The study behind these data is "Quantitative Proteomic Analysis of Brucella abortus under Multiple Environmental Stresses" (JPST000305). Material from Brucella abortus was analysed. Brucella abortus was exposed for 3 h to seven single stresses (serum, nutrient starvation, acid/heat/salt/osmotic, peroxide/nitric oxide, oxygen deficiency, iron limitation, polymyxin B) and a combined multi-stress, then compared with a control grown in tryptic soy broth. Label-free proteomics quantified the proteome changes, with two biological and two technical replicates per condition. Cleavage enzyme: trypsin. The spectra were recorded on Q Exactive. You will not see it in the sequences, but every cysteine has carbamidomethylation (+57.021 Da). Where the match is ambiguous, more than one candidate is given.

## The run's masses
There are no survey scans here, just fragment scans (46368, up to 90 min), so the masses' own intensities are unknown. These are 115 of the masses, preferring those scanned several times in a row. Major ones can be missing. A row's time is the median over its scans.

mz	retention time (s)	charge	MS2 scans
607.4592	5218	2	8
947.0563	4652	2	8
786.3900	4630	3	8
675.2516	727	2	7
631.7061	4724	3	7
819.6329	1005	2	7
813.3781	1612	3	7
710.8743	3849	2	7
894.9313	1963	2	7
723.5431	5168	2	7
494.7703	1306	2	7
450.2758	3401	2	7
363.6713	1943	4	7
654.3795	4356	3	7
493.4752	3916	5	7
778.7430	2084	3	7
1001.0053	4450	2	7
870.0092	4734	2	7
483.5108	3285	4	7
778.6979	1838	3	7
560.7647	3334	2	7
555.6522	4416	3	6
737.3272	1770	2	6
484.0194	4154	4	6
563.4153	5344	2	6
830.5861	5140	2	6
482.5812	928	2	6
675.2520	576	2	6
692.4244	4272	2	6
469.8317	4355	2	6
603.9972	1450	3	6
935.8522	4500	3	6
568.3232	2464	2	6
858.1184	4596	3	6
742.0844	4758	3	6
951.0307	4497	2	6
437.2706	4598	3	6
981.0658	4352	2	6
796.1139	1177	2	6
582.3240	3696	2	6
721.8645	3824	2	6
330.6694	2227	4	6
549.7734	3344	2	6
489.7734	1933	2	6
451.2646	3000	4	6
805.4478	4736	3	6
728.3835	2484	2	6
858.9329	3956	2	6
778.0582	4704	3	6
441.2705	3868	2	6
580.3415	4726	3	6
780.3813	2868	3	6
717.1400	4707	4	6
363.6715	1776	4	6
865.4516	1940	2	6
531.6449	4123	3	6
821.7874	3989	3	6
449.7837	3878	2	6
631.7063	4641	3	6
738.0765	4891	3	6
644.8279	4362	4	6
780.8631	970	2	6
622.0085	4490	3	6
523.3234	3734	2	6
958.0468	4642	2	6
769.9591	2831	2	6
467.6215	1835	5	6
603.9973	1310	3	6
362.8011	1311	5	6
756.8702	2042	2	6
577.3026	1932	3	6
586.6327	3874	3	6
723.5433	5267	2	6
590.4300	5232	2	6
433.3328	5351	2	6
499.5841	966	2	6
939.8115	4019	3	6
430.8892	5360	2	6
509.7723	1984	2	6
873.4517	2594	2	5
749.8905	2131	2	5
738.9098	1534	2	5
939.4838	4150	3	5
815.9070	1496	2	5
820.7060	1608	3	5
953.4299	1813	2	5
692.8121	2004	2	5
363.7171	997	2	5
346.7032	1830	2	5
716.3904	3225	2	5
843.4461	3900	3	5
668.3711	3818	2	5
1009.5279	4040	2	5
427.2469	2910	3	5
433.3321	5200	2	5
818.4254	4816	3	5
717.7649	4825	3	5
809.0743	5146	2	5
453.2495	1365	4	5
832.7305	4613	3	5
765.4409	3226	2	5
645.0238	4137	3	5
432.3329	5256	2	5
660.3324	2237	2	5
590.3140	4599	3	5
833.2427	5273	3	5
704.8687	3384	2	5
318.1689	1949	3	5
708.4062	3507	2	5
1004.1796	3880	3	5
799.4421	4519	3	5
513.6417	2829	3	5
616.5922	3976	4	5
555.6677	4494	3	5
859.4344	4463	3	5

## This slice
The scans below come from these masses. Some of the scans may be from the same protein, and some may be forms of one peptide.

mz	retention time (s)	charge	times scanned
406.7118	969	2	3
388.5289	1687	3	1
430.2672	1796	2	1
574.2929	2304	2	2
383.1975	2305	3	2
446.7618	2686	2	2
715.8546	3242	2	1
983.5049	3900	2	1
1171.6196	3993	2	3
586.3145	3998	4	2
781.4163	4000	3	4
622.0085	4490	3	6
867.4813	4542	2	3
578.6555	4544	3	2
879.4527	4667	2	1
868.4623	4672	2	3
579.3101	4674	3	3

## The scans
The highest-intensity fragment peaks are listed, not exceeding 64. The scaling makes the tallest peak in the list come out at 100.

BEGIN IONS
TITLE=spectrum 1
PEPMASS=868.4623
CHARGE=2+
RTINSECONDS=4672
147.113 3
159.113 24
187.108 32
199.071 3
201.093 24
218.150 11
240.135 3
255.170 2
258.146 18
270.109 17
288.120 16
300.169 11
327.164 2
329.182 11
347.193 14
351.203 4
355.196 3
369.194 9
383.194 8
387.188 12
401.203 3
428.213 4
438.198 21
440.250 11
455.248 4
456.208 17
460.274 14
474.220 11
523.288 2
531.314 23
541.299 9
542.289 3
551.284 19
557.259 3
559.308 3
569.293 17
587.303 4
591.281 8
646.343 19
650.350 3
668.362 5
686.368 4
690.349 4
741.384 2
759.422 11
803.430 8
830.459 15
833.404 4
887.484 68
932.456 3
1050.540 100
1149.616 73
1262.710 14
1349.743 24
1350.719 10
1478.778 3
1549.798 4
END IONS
Assigned peaks:
y1: 147.113
y2: 218.150
y3: 347.193
y4: 460.274
y5: 531.314
y6: 646.343
y7: 759.422
y8: 830.459
y9: 887.484
y10: 1050.540
y11: 1149.616
y12: 1262.710
y13: 1349.743
y14: 1478.778
y15: 1549.798
b2: 187.108
b3: 258.146
b4: 387.188
b5: 474.220
b6: 587.303
b7: 686.368
y3-H2O: 329.182
b3-H2O: 240.135
b5-H2O: 456.208
b6-H2O: 569.293
b7-H2O: 668.362
a2: 159.113
a6: 559.308
internal AES-H2O: 270.109
internal AES: 288.120
internal AESI: 401.203
Top candidate: SVAESIVYGALDAIEAK, probability 99%

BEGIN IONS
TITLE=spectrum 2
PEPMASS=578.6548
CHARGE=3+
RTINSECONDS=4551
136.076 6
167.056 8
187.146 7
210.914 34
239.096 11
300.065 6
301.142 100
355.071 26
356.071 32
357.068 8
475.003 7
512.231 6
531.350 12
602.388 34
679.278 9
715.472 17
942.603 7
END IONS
Assigned peaks:
y3^2: 187.146
y5: 531.350
y6: 602.388
y7: 715.472
y10: 942.603
b6: 679.278
Y immonium: 136.076
Top candidate: QNEGSYLGGLLAASLLK, probability 90%

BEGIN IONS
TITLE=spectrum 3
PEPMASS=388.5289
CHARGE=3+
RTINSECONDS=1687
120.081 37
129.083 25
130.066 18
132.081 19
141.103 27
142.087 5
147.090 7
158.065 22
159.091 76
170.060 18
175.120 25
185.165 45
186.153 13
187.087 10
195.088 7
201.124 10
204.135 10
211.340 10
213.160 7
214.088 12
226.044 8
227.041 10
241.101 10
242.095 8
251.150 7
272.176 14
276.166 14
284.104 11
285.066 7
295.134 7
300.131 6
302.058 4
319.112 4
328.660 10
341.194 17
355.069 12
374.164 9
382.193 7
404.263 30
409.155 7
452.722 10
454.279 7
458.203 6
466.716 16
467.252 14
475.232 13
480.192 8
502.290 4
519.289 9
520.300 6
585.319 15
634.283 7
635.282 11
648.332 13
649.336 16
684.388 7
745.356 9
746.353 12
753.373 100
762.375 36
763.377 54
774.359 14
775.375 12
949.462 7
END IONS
Assigned peaks:
y2: 204.135
y3: 341.194
y4: 454.279
y5: 585.319
y6: 684.388
b3: 409.155
b4: 480.192
F immonium: 120.081
Top candidate: FM[+15.9949]NAVMLHGK, probability 90%
Likely interfering peptide: VLWNEDTRK [z=3] - b2 213.160, y3 404.263, y4 519.289, y5 648.332, y6 762.375

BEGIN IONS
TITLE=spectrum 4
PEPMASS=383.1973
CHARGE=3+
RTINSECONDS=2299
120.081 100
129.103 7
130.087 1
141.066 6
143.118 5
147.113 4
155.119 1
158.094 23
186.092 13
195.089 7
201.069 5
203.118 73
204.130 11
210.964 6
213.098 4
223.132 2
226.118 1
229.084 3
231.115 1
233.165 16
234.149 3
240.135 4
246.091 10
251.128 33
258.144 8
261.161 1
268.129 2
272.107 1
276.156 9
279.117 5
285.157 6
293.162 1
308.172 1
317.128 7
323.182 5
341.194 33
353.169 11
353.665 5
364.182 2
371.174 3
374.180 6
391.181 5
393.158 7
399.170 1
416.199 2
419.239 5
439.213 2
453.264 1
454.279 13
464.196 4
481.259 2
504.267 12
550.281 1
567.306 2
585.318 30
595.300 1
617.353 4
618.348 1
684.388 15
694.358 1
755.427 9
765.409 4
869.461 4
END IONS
Against scan 3, the neutral mass is about 15.99 Da lighter. The peaks in common include that scan's y3, y4, y5 and y6. Shifted by that mass: that scan's b3 to 393.158, b4 to 464.196.
Assigned peaks:
y1: 147.113
y3: 341.194
y4: 454.279
y5: 585.318
y5^2: 293.162
y6: 684.388
y7: 755.427
y8: 869.461
b2: 279.117
b3: 393.158
b4: 464.196
y1-H2O: 129.103
y1-NH3: 130.087
y3-H2O: 323.182
internal NAV: 285.157
internal LHG: 308.172
internal MNA: 317.128
internal MNAV: 416.199
internal MLHG: 439.213
internal VMLH: 481.259
F immonium: 120.081
Top candidate: FMNAVMLHGK, probability 99%

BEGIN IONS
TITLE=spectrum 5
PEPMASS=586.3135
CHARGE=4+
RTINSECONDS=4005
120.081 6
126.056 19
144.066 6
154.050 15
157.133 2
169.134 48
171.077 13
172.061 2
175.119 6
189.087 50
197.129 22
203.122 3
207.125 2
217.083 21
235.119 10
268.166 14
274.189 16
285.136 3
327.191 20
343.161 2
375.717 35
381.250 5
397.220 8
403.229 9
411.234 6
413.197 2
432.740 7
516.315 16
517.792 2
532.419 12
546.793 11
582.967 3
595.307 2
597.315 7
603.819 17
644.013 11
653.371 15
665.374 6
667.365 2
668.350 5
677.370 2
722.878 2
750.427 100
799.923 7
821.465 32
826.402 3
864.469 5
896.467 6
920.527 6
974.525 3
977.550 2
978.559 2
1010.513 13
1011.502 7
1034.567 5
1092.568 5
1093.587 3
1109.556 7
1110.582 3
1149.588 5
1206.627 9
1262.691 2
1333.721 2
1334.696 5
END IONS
Assigned peaks:
y1: 175.119
y2: 274.189
y3: 403.229
y4: 516.315
y5: 653.371
y5^2: 327.191
y6: 750.427
y6^2: 375.717
y7: 821.465
y7^2: 411.234
y8: 920.527
y9: 1034.567
y9^2: 517.792
y10: 1149.588
y11: 1262.691
y12: 1333.721
y12^2: 667.365
y14^2: 799.923
y17^3: 644.013
b2: 217.083
b4: 413.197
b6: 597.315
y13-NH3^2: 722.878
a2: 189.087
internal PV-CO: 169.134
internal PV: 197.129
internal PH-CO: 207.125
internal PH: 235.119
internal PVA: 268.166
internal FH: 285.136
internal LDN: 343.161
internal PVAL: 381.250
internal PVALFH: 665.374
F immonium: 120.081
Top candidate: SEPVALFHQALDNVAPHIEVR, probability 99%

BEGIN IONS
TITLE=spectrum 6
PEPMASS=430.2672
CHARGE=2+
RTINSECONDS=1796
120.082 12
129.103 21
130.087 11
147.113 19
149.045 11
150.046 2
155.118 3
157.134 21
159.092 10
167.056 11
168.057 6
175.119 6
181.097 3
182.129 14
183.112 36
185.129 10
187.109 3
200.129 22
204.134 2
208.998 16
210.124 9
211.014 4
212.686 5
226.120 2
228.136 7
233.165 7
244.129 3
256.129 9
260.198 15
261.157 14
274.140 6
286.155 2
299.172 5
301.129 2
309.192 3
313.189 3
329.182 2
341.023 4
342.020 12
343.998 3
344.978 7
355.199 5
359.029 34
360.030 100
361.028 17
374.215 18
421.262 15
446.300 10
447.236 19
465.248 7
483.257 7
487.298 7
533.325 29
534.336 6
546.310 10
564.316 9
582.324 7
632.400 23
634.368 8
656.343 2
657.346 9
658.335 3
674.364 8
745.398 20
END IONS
Assigned peaks:
y1: 147.113
y2: 260.198
y4: 446.300
y6: 632.400
b2: 228.136
y1-H2O: 129.103
y1-NH3: 130.087
b2-H2O: 210.124
b3-H2O: 309.192
b5-H2O: 483.257
b6-H2O: 582.324
precursor-H2O^2: 421.262
internal VSS-H2O: 256.129
internal VSS: 274.140
Top candidate: QVVSSVLK, probability 99%
Likely interfering peptide: IAQVWNK [z=2] - b2 185.129, y2 261.157, b3 313.189, y3 447.236, y5 674.364, y6 745.398

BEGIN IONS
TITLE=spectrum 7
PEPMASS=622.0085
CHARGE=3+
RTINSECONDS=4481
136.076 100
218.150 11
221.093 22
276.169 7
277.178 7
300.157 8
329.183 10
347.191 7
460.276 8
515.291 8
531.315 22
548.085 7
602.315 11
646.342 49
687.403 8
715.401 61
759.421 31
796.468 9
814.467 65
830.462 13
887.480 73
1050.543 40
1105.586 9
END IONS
Relative to scan 1, this peptide measures about 128.09 Da heavier. Recurring here: that scan's y3, y4, y5, y6, y7, y8, y9 and y10. Moved by the same mass: scan 1's b4 to 515.291 (b5 here), b5 to 602.315 (b6 here), b6 to 715.401 (b7 here), b7 to 814.467 (b8 here).
Assigned peaks:
y2: 218.150
y3: 347.191
y4: 460.276
y5: 531.315
y6: 646.342
y7: 759.421
y8: 830.462
y9: 887.480
y10: 1050.543
b5: 515.291
b6: 602.315
b7: 715.401
b8: 814.467
b11: 1105.586
y3-H2O: 329.183
b8-H2O: 796.468
a7: 687.403
internal YG: 221.093
internal VAE: 300.157
Y immonium: 136.076
Top candidate: KSVAESIVYGALDAIEAK, probability 99%

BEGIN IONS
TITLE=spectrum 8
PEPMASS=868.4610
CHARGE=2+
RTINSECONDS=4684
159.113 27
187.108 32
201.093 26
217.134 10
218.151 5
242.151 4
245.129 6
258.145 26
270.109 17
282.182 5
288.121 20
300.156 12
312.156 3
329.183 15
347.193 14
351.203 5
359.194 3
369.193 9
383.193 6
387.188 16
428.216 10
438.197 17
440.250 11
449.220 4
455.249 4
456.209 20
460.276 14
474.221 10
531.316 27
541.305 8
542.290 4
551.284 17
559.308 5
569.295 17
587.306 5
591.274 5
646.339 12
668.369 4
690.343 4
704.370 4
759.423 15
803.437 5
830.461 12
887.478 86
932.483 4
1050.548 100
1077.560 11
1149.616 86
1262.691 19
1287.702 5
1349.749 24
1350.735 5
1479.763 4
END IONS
The same precursor as scan 1 and at about the same time. The peaks in common include that scan's y6, y7, y8, y9, y10, y11, y12 and y13.
Assigned peaks:
y2: 218.151
y3: 347.193
y4: 460.276
y5: 531.316
y6: 646.339
y7: 759.423
y8: 830.461
y9: 887.478
y10: 1050.548
y11: 1149.616
y12: 1262.691
y13: 1349.749
b2: 187.108
b3: 258.145
b4: 387.188
b5: 474.221
b6: 587.306
y3-H2O: 329.183
b5-H2O: 456.209
b6-H2O: 569.295
b7-H2O: 668.369
a2: 159.113
a4: 359.194
a6: 559.308
internal GAL: 242.151
internal AES-H2O: 270.109
internal AES: 288.121
internal VAE: 300.156
Top candidate: SVAESIVYGALDAIEAK, probability 99%

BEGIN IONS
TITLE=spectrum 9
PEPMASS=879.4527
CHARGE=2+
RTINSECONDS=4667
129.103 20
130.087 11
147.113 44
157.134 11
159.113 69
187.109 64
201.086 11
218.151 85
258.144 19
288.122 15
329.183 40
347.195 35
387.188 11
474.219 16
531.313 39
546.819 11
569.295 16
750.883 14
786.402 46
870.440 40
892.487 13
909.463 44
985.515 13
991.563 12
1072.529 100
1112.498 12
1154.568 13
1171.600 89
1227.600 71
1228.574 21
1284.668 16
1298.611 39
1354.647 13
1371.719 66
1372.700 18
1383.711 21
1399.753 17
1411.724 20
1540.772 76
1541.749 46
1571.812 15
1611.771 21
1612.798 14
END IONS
Compared with scan 1, this peptide measures about 21.98 Da heavier. Shared peaks include that scan's b2, b3, b4, b5, y1, y2, y3 and y5. Moved by the same mass: scan 1's y9 to 909.463, y10 to 1072.529, y11 to 1171.600, y12 to 1284.668, y13 to 1371.719.
Assigned peaks:
y1: 147.113
y2: 218.151
y3: 347.195
y5: 531.313
y9: 909.463
y10: 1072.529
y11: 1171.600
y12: 1284.668
y13: 1371.719
y14^2: 750.883
y15: 1571.812
y15^2: 786.402
b2: 187.109
b3: 258.144
b4: 387.188
b5: 474.219
b12: 1227.600
b13: 1298.611
b14: 1411.724
b15: 1540.772
b16: 1611.771
y1-H2O: 129.103
y1-NH3: 130.087
y3-H2O: 329.183
y11-NH3: 1154.568
b6-H2O: 569.295
a2: 159.113
a14: 1383.711
precursor-H2O^2: 870.440
internal AE: 201.086
internal AES: 288.122
Top candidate: SVAESIVYGALDAIEAK plus a sodium ion in place of a proton (+21.982 Da), site not determined, probability 90%

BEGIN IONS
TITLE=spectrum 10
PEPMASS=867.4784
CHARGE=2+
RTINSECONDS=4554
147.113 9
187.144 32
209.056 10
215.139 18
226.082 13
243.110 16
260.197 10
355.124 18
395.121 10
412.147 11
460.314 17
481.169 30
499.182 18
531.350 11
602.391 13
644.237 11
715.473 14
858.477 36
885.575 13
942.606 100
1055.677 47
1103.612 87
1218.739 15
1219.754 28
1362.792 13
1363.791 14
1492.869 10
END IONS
The same neutral mass as scan 2, in a different charge state and at about the same time. Recurring here: scan 2's y5, y6, y7 and y10.
Assigned peaks:
y1: 147.113
y2: 260.197
y4: 460.314
y5: 531.350
y6: 602.391
y7: 715.473
y9: 885.575
y10: 942.606
y11: 1055.677
y12: 1218.739
y14: 1362.792
b2: 243.110
b2-NH3: 226.082
b3-NH3: 355.124
b4-NH3: 412.147
b5-NH3: 499.182
precursor-H2O^2: 858.477
y14 isotope: 1363.791
Top candidate: QNEGSYLGGLLAASLLK, probability 99%

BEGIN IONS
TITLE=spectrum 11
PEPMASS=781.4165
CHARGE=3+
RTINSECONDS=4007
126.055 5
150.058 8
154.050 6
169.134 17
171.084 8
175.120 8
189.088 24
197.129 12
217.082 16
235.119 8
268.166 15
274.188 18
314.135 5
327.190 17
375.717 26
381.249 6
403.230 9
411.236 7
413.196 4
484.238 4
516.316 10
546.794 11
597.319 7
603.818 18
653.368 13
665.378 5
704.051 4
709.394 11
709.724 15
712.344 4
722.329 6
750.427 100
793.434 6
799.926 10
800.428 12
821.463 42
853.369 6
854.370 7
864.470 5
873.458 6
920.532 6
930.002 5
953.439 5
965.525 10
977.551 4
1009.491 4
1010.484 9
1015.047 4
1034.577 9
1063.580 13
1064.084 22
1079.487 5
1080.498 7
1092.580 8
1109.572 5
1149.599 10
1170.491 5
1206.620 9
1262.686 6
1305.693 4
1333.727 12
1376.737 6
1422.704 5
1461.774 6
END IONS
The same neutral mass as scan 5, at another charge and at about the same time. The peaks in common include that scan's y7, y7^2, y8, y9, y10, y11, y12 and y14^2.
Assigned peaks:
y1: 175.120
y2: 274.188
y3: 403.230
y4: 516.316
y5: 653.368
y5^2: 327.190
y6: 750.427
y6^2: 375.717
y7: 821.463
y7^2: 411.236
y8: 920.532
y9: 1034.577
y10: 1149.599
y11: 1262.686
y12: 1333.727
y13: 1461.774
y14^2: 799.926
y15^2: 873.458
y16^2: 930.002
y17^2: 965.525
y18^2: 1015.047
y19^2: 1063.580
y19^3: 709.394
b2: 217.082
b3: 314.135
b5: 484.238
b6: 597.319
b13: 1422.704
a2: 189.088
internal PV-CO: 169.134
internal PV: 197.129
internal PH: 235.119
internal PVA: 268.166
internal PVAL: 381.249
internal FHQ: 413.196
internal PVALFH: 665.378
y19^3 isotope: 709.724
y14^2 isotope: 800.428
y19^2 isotope: 1064.084
Top candidate: SEPVALFHQALDNVAPHIEVR, probability 99%

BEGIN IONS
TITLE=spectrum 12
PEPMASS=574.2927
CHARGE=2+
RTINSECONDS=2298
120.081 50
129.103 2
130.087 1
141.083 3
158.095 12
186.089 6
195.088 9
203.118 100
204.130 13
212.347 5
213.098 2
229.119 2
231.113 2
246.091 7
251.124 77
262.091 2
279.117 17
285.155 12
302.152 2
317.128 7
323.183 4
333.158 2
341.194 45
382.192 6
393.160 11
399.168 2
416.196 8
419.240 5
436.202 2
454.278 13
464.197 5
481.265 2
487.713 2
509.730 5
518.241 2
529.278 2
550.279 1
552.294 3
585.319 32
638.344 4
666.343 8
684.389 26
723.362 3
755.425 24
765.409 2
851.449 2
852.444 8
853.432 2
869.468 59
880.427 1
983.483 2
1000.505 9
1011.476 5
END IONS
The same neutral mass as scan 4, at another charge and at about the same time. Shared peaks include scan 4's b3, b4, y3, y4, y5, y6, y7 and y8.
Assigned peaks:
y3: 341.194
y4: 454.278
y5: 585.319
y6: 684.389
y7: 755.425
y8: 869.468
y9: 1000.505
b2: 279.117
b3: 393.160
b4: 464.197
y1-H2O: 129.103
y1-NH3: 130.087
y3-H2O: 323.183
y8-NH3: 852.444
y9-NH3: 983.483
a2: 251.124
a4: 436.202
internal NA: 186.089
internal HG: 195.088
internal MN: 246.091
internal NAV: 285.155
internal AVM: 302.152
internal MNA: 317.128
internal MLH: 382.192
internal MNAV: 416.196
F immonium: 120.081
Top candidate: FMNAVMLHGK, probability 99%

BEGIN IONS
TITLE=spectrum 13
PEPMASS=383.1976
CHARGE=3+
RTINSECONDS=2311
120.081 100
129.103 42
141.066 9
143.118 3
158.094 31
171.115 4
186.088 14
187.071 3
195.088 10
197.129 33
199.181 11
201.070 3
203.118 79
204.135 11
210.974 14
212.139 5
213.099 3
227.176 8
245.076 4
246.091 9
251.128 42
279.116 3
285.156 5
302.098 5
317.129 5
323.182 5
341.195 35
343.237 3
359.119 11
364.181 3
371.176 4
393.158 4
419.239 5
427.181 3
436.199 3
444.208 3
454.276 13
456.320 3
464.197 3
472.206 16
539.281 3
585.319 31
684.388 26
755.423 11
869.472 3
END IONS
The same neutral mass as scan 12, at another charge and at about the same time. Shared peaks include that scan's b3, b4, y3, y4, y5, y6, y7 and y8.
Assigned peaks:
y2: 204.135
y3: 341.195
y4: 454.276
y5: 585.319
y6: 684.388
y7: 755.423
y8: 869.472
b2: 279.116
b3: 393.158
b4: 464.197
y1-H2O: 129.103
y3-H2O: 323.182
a4: 436.199
internal NAV: 285.156
internal MNA: 317.129
F immonium: 120.081
Top candidate: FMNAVMLHGK, probability 99%

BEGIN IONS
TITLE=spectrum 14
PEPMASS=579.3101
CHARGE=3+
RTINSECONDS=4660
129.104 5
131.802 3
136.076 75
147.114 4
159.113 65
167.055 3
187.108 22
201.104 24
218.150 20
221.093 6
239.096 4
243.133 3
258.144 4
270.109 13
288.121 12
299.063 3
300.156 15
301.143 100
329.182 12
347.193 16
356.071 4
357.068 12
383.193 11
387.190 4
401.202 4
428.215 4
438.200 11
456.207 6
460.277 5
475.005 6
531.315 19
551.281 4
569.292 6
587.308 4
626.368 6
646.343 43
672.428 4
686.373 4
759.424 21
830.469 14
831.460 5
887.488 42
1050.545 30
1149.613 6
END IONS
The same neutral mass as scan 8, in a different charge state and at about the same time. The peaks in common include that scan's y4, y5, y6, y7, y8, y9, y10 and y11.
Assigned peaks:
y1: 147.114
y2: 218.150
y3: 347.193
y4: 460.277
y5: 531.315
y6: 646.343
y7: 759.424
y8: 830.469
y9: 887.488
y10: 1050.545
y11: 1149.613
b2: 187.108
b3: 258.144
b4: 387.190
b6: 587.308
b7: 686.373
y1-H2O: 129.104
y3-H2O: 329.182
b5-H2O: 456.207
b6-H2O: 569.292
a2: 159.113
internal YG: 221.093
internal IE: 243.133
internal AES-H2O: 270.109
internal AES: 288.121
internal VAE: 300.156
internal AESI: 401.202
Y immonium: 136.076
Top candidate: SVAESIVYGALDAIEAK, probability 99%

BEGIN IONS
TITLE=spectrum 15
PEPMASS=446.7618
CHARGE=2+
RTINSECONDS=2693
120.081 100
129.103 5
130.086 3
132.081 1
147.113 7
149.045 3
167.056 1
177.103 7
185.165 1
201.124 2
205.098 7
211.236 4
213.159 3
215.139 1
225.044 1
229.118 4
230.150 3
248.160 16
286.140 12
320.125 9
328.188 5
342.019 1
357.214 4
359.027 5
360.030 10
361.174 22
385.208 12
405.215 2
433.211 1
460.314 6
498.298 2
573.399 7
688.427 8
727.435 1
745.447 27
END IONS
Assigned peaks:
y1: 147.113
y2: 248.160
y4: 460.314
y5: 573.399
y6: 688.427
y7: 745.447
b2: 205.098
b3: 320.125
b4: 433.211
y1-H2O: 129.103
y1-NH3: 130.086
y2-H2O: 230.150
y7-H2O: 727.435
a2: 177.103
a4: 405.215
internal LV-CO: 185.165
internal DL-CO: 201.124
internal LV: 213.159
internal IT: 215.139
internal DL: 229.118
internal GDL: 286.140
internal DLV: 328.188
internal GDLV: 385.208
F immonium: 120.081
Top candidate: FGDLVITK, probability 99%

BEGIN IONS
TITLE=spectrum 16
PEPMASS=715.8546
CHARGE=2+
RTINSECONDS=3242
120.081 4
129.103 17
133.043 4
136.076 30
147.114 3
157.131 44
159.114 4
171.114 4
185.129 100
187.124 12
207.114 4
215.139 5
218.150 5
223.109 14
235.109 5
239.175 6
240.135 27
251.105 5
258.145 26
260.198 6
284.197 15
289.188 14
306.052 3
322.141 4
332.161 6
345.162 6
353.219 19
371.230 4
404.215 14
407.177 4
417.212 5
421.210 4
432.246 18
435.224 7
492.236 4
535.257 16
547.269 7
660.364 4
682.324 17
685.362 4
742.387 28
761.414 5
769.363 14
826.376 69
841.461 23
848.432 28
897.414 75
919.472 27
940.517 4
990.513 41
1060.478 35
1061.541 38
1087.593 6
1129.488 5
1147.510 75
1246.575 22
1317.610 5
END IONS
Assigned peaks:
y1: 147.114
y2: 218.150
y3: 289.188
y4: 404.215
y5: 535.257
y6: 682.324
y7: 769.363
y8: 826.376
y9: 897.414
y10: 1060.478
y11: 1147.510
y12: 1246.575
y13: 1317.610
b2: 185.129
b3: 284.197
b4: 371.230
y1-H2O: 129.103
y11-H2O: 1129.488
b4-H2O: 353.219
internal AV: 171.114
internal YA-CO: 207.114
internal SY-CO: 223.109
internal YA: 235.109
internal SY: 251.105
internal SYA: 322.141
internal AVSY: 421.210
F immonium: 120.081
Y immonium: 136.076
Top candidate: IAVSYAGSFMDAAK, probability 99%
Likely interfering peptide: GVTLAAASTLDGDLK [z=2] - b3 258.145, y2 260.198, y4 432.246, y5 547.269, y9 919.472, y10 990.513

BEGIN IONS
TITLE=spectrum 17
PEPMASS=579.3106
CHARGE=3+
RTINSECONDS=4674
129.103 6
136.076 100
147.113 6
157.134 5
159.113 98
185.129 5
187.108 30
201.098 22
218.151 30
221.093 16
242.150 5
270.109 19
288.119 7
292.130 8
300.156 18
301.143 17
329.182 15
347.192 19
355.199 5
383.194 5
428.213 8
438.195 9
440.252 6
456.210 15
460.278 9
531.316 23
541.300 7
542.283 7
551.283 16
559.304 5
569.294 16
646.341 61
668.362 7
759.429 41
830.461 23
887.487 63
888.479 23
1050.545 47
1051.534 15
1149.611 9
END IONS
The same neutral mass as scan 1, in a different charge state and at about the same time. The peaks in common include that scan's y4, y5, y6, y7, y8, y9, y10 and y11.
Assigned peaks:
y1: 147.113
y2: 218.151
y3: 347.192
y4: 460.278
y5: 531.316
y6: 646.341
y7: 759.429
y8: 830.461
y9: 887.487
y10: 1050.545
y11: 1149.611
b2: 187.108
y1-H2O: 129.103
y3-H2O: 329.182
b5-H2O: 456.210
b6-H2O: 569.294
b7-H2O: 668.362
a2: 159.113
internal AL-CO: 157.134
internal AL: 185.129
internal YG: 221.093
internal GAL: 242.150
internal AES-H2O: 270.109
internal AES: 288.119
internal YGA: 292.130
internal VAE: 300.156
Y immonium: 136.076
Top candidate: SVAESIVYGALDAIEAK, probability 99%

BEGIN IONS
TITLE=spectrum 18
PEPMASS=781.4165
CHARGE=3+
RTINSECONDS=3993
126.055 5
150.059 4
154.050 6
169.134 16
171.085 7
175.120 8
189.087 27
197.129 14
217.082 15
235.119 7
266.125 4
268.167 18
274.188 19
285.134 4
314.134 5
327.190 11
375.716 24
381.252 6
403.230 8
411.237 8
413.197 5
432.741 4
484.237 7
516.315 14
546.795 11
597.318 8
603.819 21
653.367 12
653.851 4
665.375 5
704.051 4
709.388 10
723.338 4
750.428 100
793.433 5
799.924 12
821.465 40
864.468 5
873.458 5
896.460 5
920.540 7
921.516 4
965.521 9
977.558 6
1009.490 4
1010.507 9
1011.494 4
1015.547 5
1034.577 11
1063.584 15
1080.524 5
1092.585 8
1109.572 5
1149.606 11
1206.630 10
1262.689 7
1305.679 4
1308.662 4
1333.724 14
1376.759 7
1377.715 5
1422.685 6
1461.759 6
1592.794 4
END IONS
Same precursor as scan 11 and at about the same time. Shared peaks include that scan's y10, y11, y12, y14^2, y15^2, y17^2, y19^2 and y19^3.
Assigned peaks:
y1: 175.120
y2: 274.188
y3: 403.230
y4: 516.315
y5: 653.367
y5^2: 327.190
y6: 750.428
y6^2: 375.716
y7: 821.465
y7^2: 411.237
y8: 920.540
y9: 1034.577
y10: 1149.606
y11: 1262.689
y12: 1333.724
y14^2: 799.924
y15^2: 873.458
y17^2: 965.521
y19^2: 1063.584
y19^3: 709.388
b2: 217.082
b3: 314.134
b4: 413.197
b5: 484.237
b6: 597.318
b12: 1308.662
b13: 1422.685
b15: 1592.794
a2: 189.087
internal PV-CO: 169.134
internal PV: 197.129
internal PH: 235.119
internal HQ: 266.125
internal PVA: 268.167
internal FH: 285.134
internal PVAL: 381.252
internal PVALFH: 665.375
Top candidate: SEPVALFHQALDNVAPHIEVR, probability 99%

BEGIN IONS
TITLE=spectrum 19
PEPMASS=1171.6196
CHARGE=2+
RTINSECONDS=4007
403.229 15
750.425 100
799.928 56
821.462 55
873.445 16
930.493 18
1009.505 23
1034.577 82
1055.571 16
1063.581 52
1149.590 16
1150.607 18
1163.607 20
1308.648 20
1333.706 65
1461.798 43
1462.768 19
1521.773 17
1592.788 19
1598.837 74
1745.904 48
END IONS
Same neutral mass as scan 5, at another charge and at about the same time. Shared peaks include that scan's y3, y6, y7, y9, y10, y12 and y14^2.
Assigned peaks:
y3: 403.229
y6: 750.425
y7: 821.462
y9: 1034.577
y10: 1149.590
y12: 1333.706
y13: 1461.798
y14: 1598.837
y14^2: 799.928
y15: 1745.904
y15^2: 873.445
y19^2: 1063.581
b9: 1009.505
b12: 1308.648
b14: 1521.773
b15: 1592.788
Top candidate: SEPVALFHQALDNVAPHIEVR, probability 99%

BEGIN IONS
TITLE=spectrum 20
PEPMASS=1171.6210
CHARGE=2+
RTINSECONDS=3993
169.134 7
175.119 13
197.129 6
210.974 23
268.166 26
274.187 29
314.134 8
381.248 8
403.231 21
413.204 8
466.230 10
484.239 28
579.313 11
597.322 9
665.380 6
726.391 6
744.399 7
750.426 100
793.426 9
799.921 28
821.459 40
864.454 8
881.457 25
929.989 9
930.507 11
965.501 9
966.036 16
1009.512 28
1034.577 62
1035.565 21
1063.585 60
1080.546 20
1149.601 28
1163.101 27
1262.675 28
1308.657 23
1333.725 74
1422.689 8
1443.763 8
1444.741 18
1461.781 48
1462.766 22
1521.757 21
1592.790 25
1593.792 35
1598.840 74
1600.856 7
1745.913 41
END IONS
The same neutral mass as scan 11, in a different charge state and at about the same time. Shared peaks include scan 11's y9, y10, y11, y12, y13, y14^2, y16^2 and y19^2.
Assigned peaks:
y1: 175.119
y2: 274.187
y3: 403.231
y6: 750.426
y7: 821.459
y9: 1034.577
y10: 1149.601
y11: 1262.675
y12: 1333.725
y13: 1461.781
y14: 1598.840
y14^2: 799.921
y15: 1745.913
y16^2: 929.989
y19^2: 1063.585
b3: 314.134
b4: 413.204
b5: 484.239
b6: 597.322
b7: 744.399
b8: 881.457
b9: 1009.512
b10: 1080.546
b12: 1308.657
b13: 1422.689
b14: 1521.757
b15: 1592.790
y13-H2O: 1443.763
y13-NH3: 1444.741
y15-H2O^2: 864.454
b5-H2O: 466.230
b6-H2O: 579.313
b7-H2O: 726.391
precursor-NH3^2: 1163.101
internal PV-CO: 169.134
internal PV: 197.129
internal PVA: 268.166
internal PVAL: 381.248
internal PVALFH: 665.380
b15 isotope: 1593.792
Top candidate: SEPVALFHQALDNVAPHIEVR, probability 99%

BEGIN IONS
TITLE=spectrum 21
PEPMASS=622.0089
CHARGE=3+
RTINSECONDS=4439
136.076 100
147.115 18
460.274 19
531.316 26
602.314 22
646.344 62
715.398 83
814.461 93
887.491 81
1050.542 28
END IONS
The same precursor as scan 7. Shared peaks include that scan's b6, b7, b8, y4, y5, y6, y9 and y10.
Assigned peaks:
y1: 147.115
y4: 460.274
y5: 531.316
y6: 646.344
y9: 887.491
y10: 1050.542
b6: 602.314
b7: 715.398
b8: 814.461
Y immonium: 136.076
Top candidate: KSVAESIVYGALDAIEAK, probability 90%

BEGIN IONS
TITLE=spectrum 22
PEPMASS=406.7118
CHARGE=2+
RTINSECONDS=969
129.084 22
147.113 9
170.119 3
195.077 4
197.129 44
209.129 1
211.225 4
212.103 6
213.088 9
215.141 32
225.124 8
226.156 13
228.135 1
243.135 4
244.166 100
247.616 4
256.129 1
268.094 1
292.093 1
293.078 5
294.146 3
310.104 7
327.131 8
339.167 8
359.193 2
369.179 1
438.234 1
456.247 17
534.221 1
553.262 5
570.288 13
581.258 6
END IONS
Assigned peaks:
y1: 147.113
y2: 244.166
y3: 359.193
y4: 456.247
y5: 570.288
b2: 243.135
y2-H2O: 226.156
y4-H2O: 438.234
y5-NH3: 553.262
b2-H2O: 225.124
b3-H2O: 339.167
a2: 215.141
internal NP: 212.103
internal PD: 213.088
internal IN: 228.135
internal NPD: 327.131
Top candidate: EINPDPK, probability 99%

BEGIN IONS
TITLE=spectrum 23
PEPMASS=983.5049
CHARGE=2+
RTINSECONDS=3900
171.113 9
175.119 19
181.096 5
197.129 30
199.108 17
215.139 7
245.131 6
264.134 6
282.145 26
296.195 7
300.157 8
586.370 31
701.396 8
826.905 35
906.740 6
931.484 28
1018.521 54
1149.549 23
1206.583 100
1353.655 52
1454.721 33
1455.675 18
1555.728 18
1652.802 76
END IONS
Assigned peaks:
y1: 175.119
y5: 586.370
y6: 701.396
y8: 931.484
y9: 1018.521
y10: 1149.549
y11: 1206.583
y12: 1353.655
y15: 1652.802
y15^2: 826.905
b2: 215.139
b2-H2O: 197.129
b3-H2O: 296.195
internal PT-CO: 171.113
internal PT-H2O: 181.096
internal PT: 199.108
internal PTT-H2O: 282.145
internal PTT: 300.157
Top candidate: ITVPTTFGMSTEDLNAIR, probability 99%

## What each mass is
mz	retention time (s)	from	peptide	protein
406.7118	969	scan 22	EINPDPK	rpsG
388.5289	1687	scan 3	FM[+15.9949]NAVMLHGK	rpsG
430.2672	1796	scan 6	QVVSSVLK	Lipoprotein, Bmp family (Q57A71)
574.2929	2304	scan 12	FMNAVMLHGK	rpsG
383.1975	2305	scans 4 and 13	FMNAVMLHGK	rpsG
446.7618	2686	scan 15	FGDLVITK	rpsG
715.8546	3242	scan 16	IAVSYAGSFMDAAK	Lipoprotein, Bmp family (Q57A71)
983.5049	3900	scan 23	ITVPTTFGMSTEDLNAIR	Lipoprotein, Bmp family (Q57A71)
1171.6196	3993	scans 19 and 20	SEPVALFHQALDNVAPHIEVR	rpsG
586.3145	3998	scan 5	SEPVALFHQALDNVAPHIEVR	rpsG
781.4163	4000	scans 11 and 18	SEPVALFHQALDNVAPHIEVR	rpsG
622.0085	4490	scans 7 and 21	KSVAESIVYGALDAIEAK	rpsG
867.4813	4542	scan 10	QNEGSYLGGLLAASLLK	Lipoprotein, Bmp family (Q57A71)
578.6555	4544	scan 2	QNEGSYLGGLLAASLLK	Lipoprotein, Bmp family (Q57A71)
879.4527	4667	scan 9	SVAESIVYGALDAIEAK with a sodium ion in place of a proton (+21.982 Da); the site is not settled	rpsG
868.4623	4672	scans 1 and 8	SVAESIVYGALDAIEAK	rpsG
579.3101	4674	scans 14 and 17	SVAESIVYGALDAIEAK	rpsG

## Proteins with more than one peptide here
- Scans 1, 3, 4, 5, 7, 8, 9, 11, 12, 13, 14, 15, 17, 18, 19, 20, 21 and 22: 6 peptides of Small ribosomal subunit protein uS7 (rpsG, Q57CQ4). These scans cover residues 11-53 and 56-76 of its 156 residues.
- Scans 2, 6, 10, 16 and 23: 4 peptides of Lipoprotein, Bmp family (BruAb2_0010, Q57A71). These scans cover residues 144-160, 202-215, 274-281 and 346-363 of its 368 residues.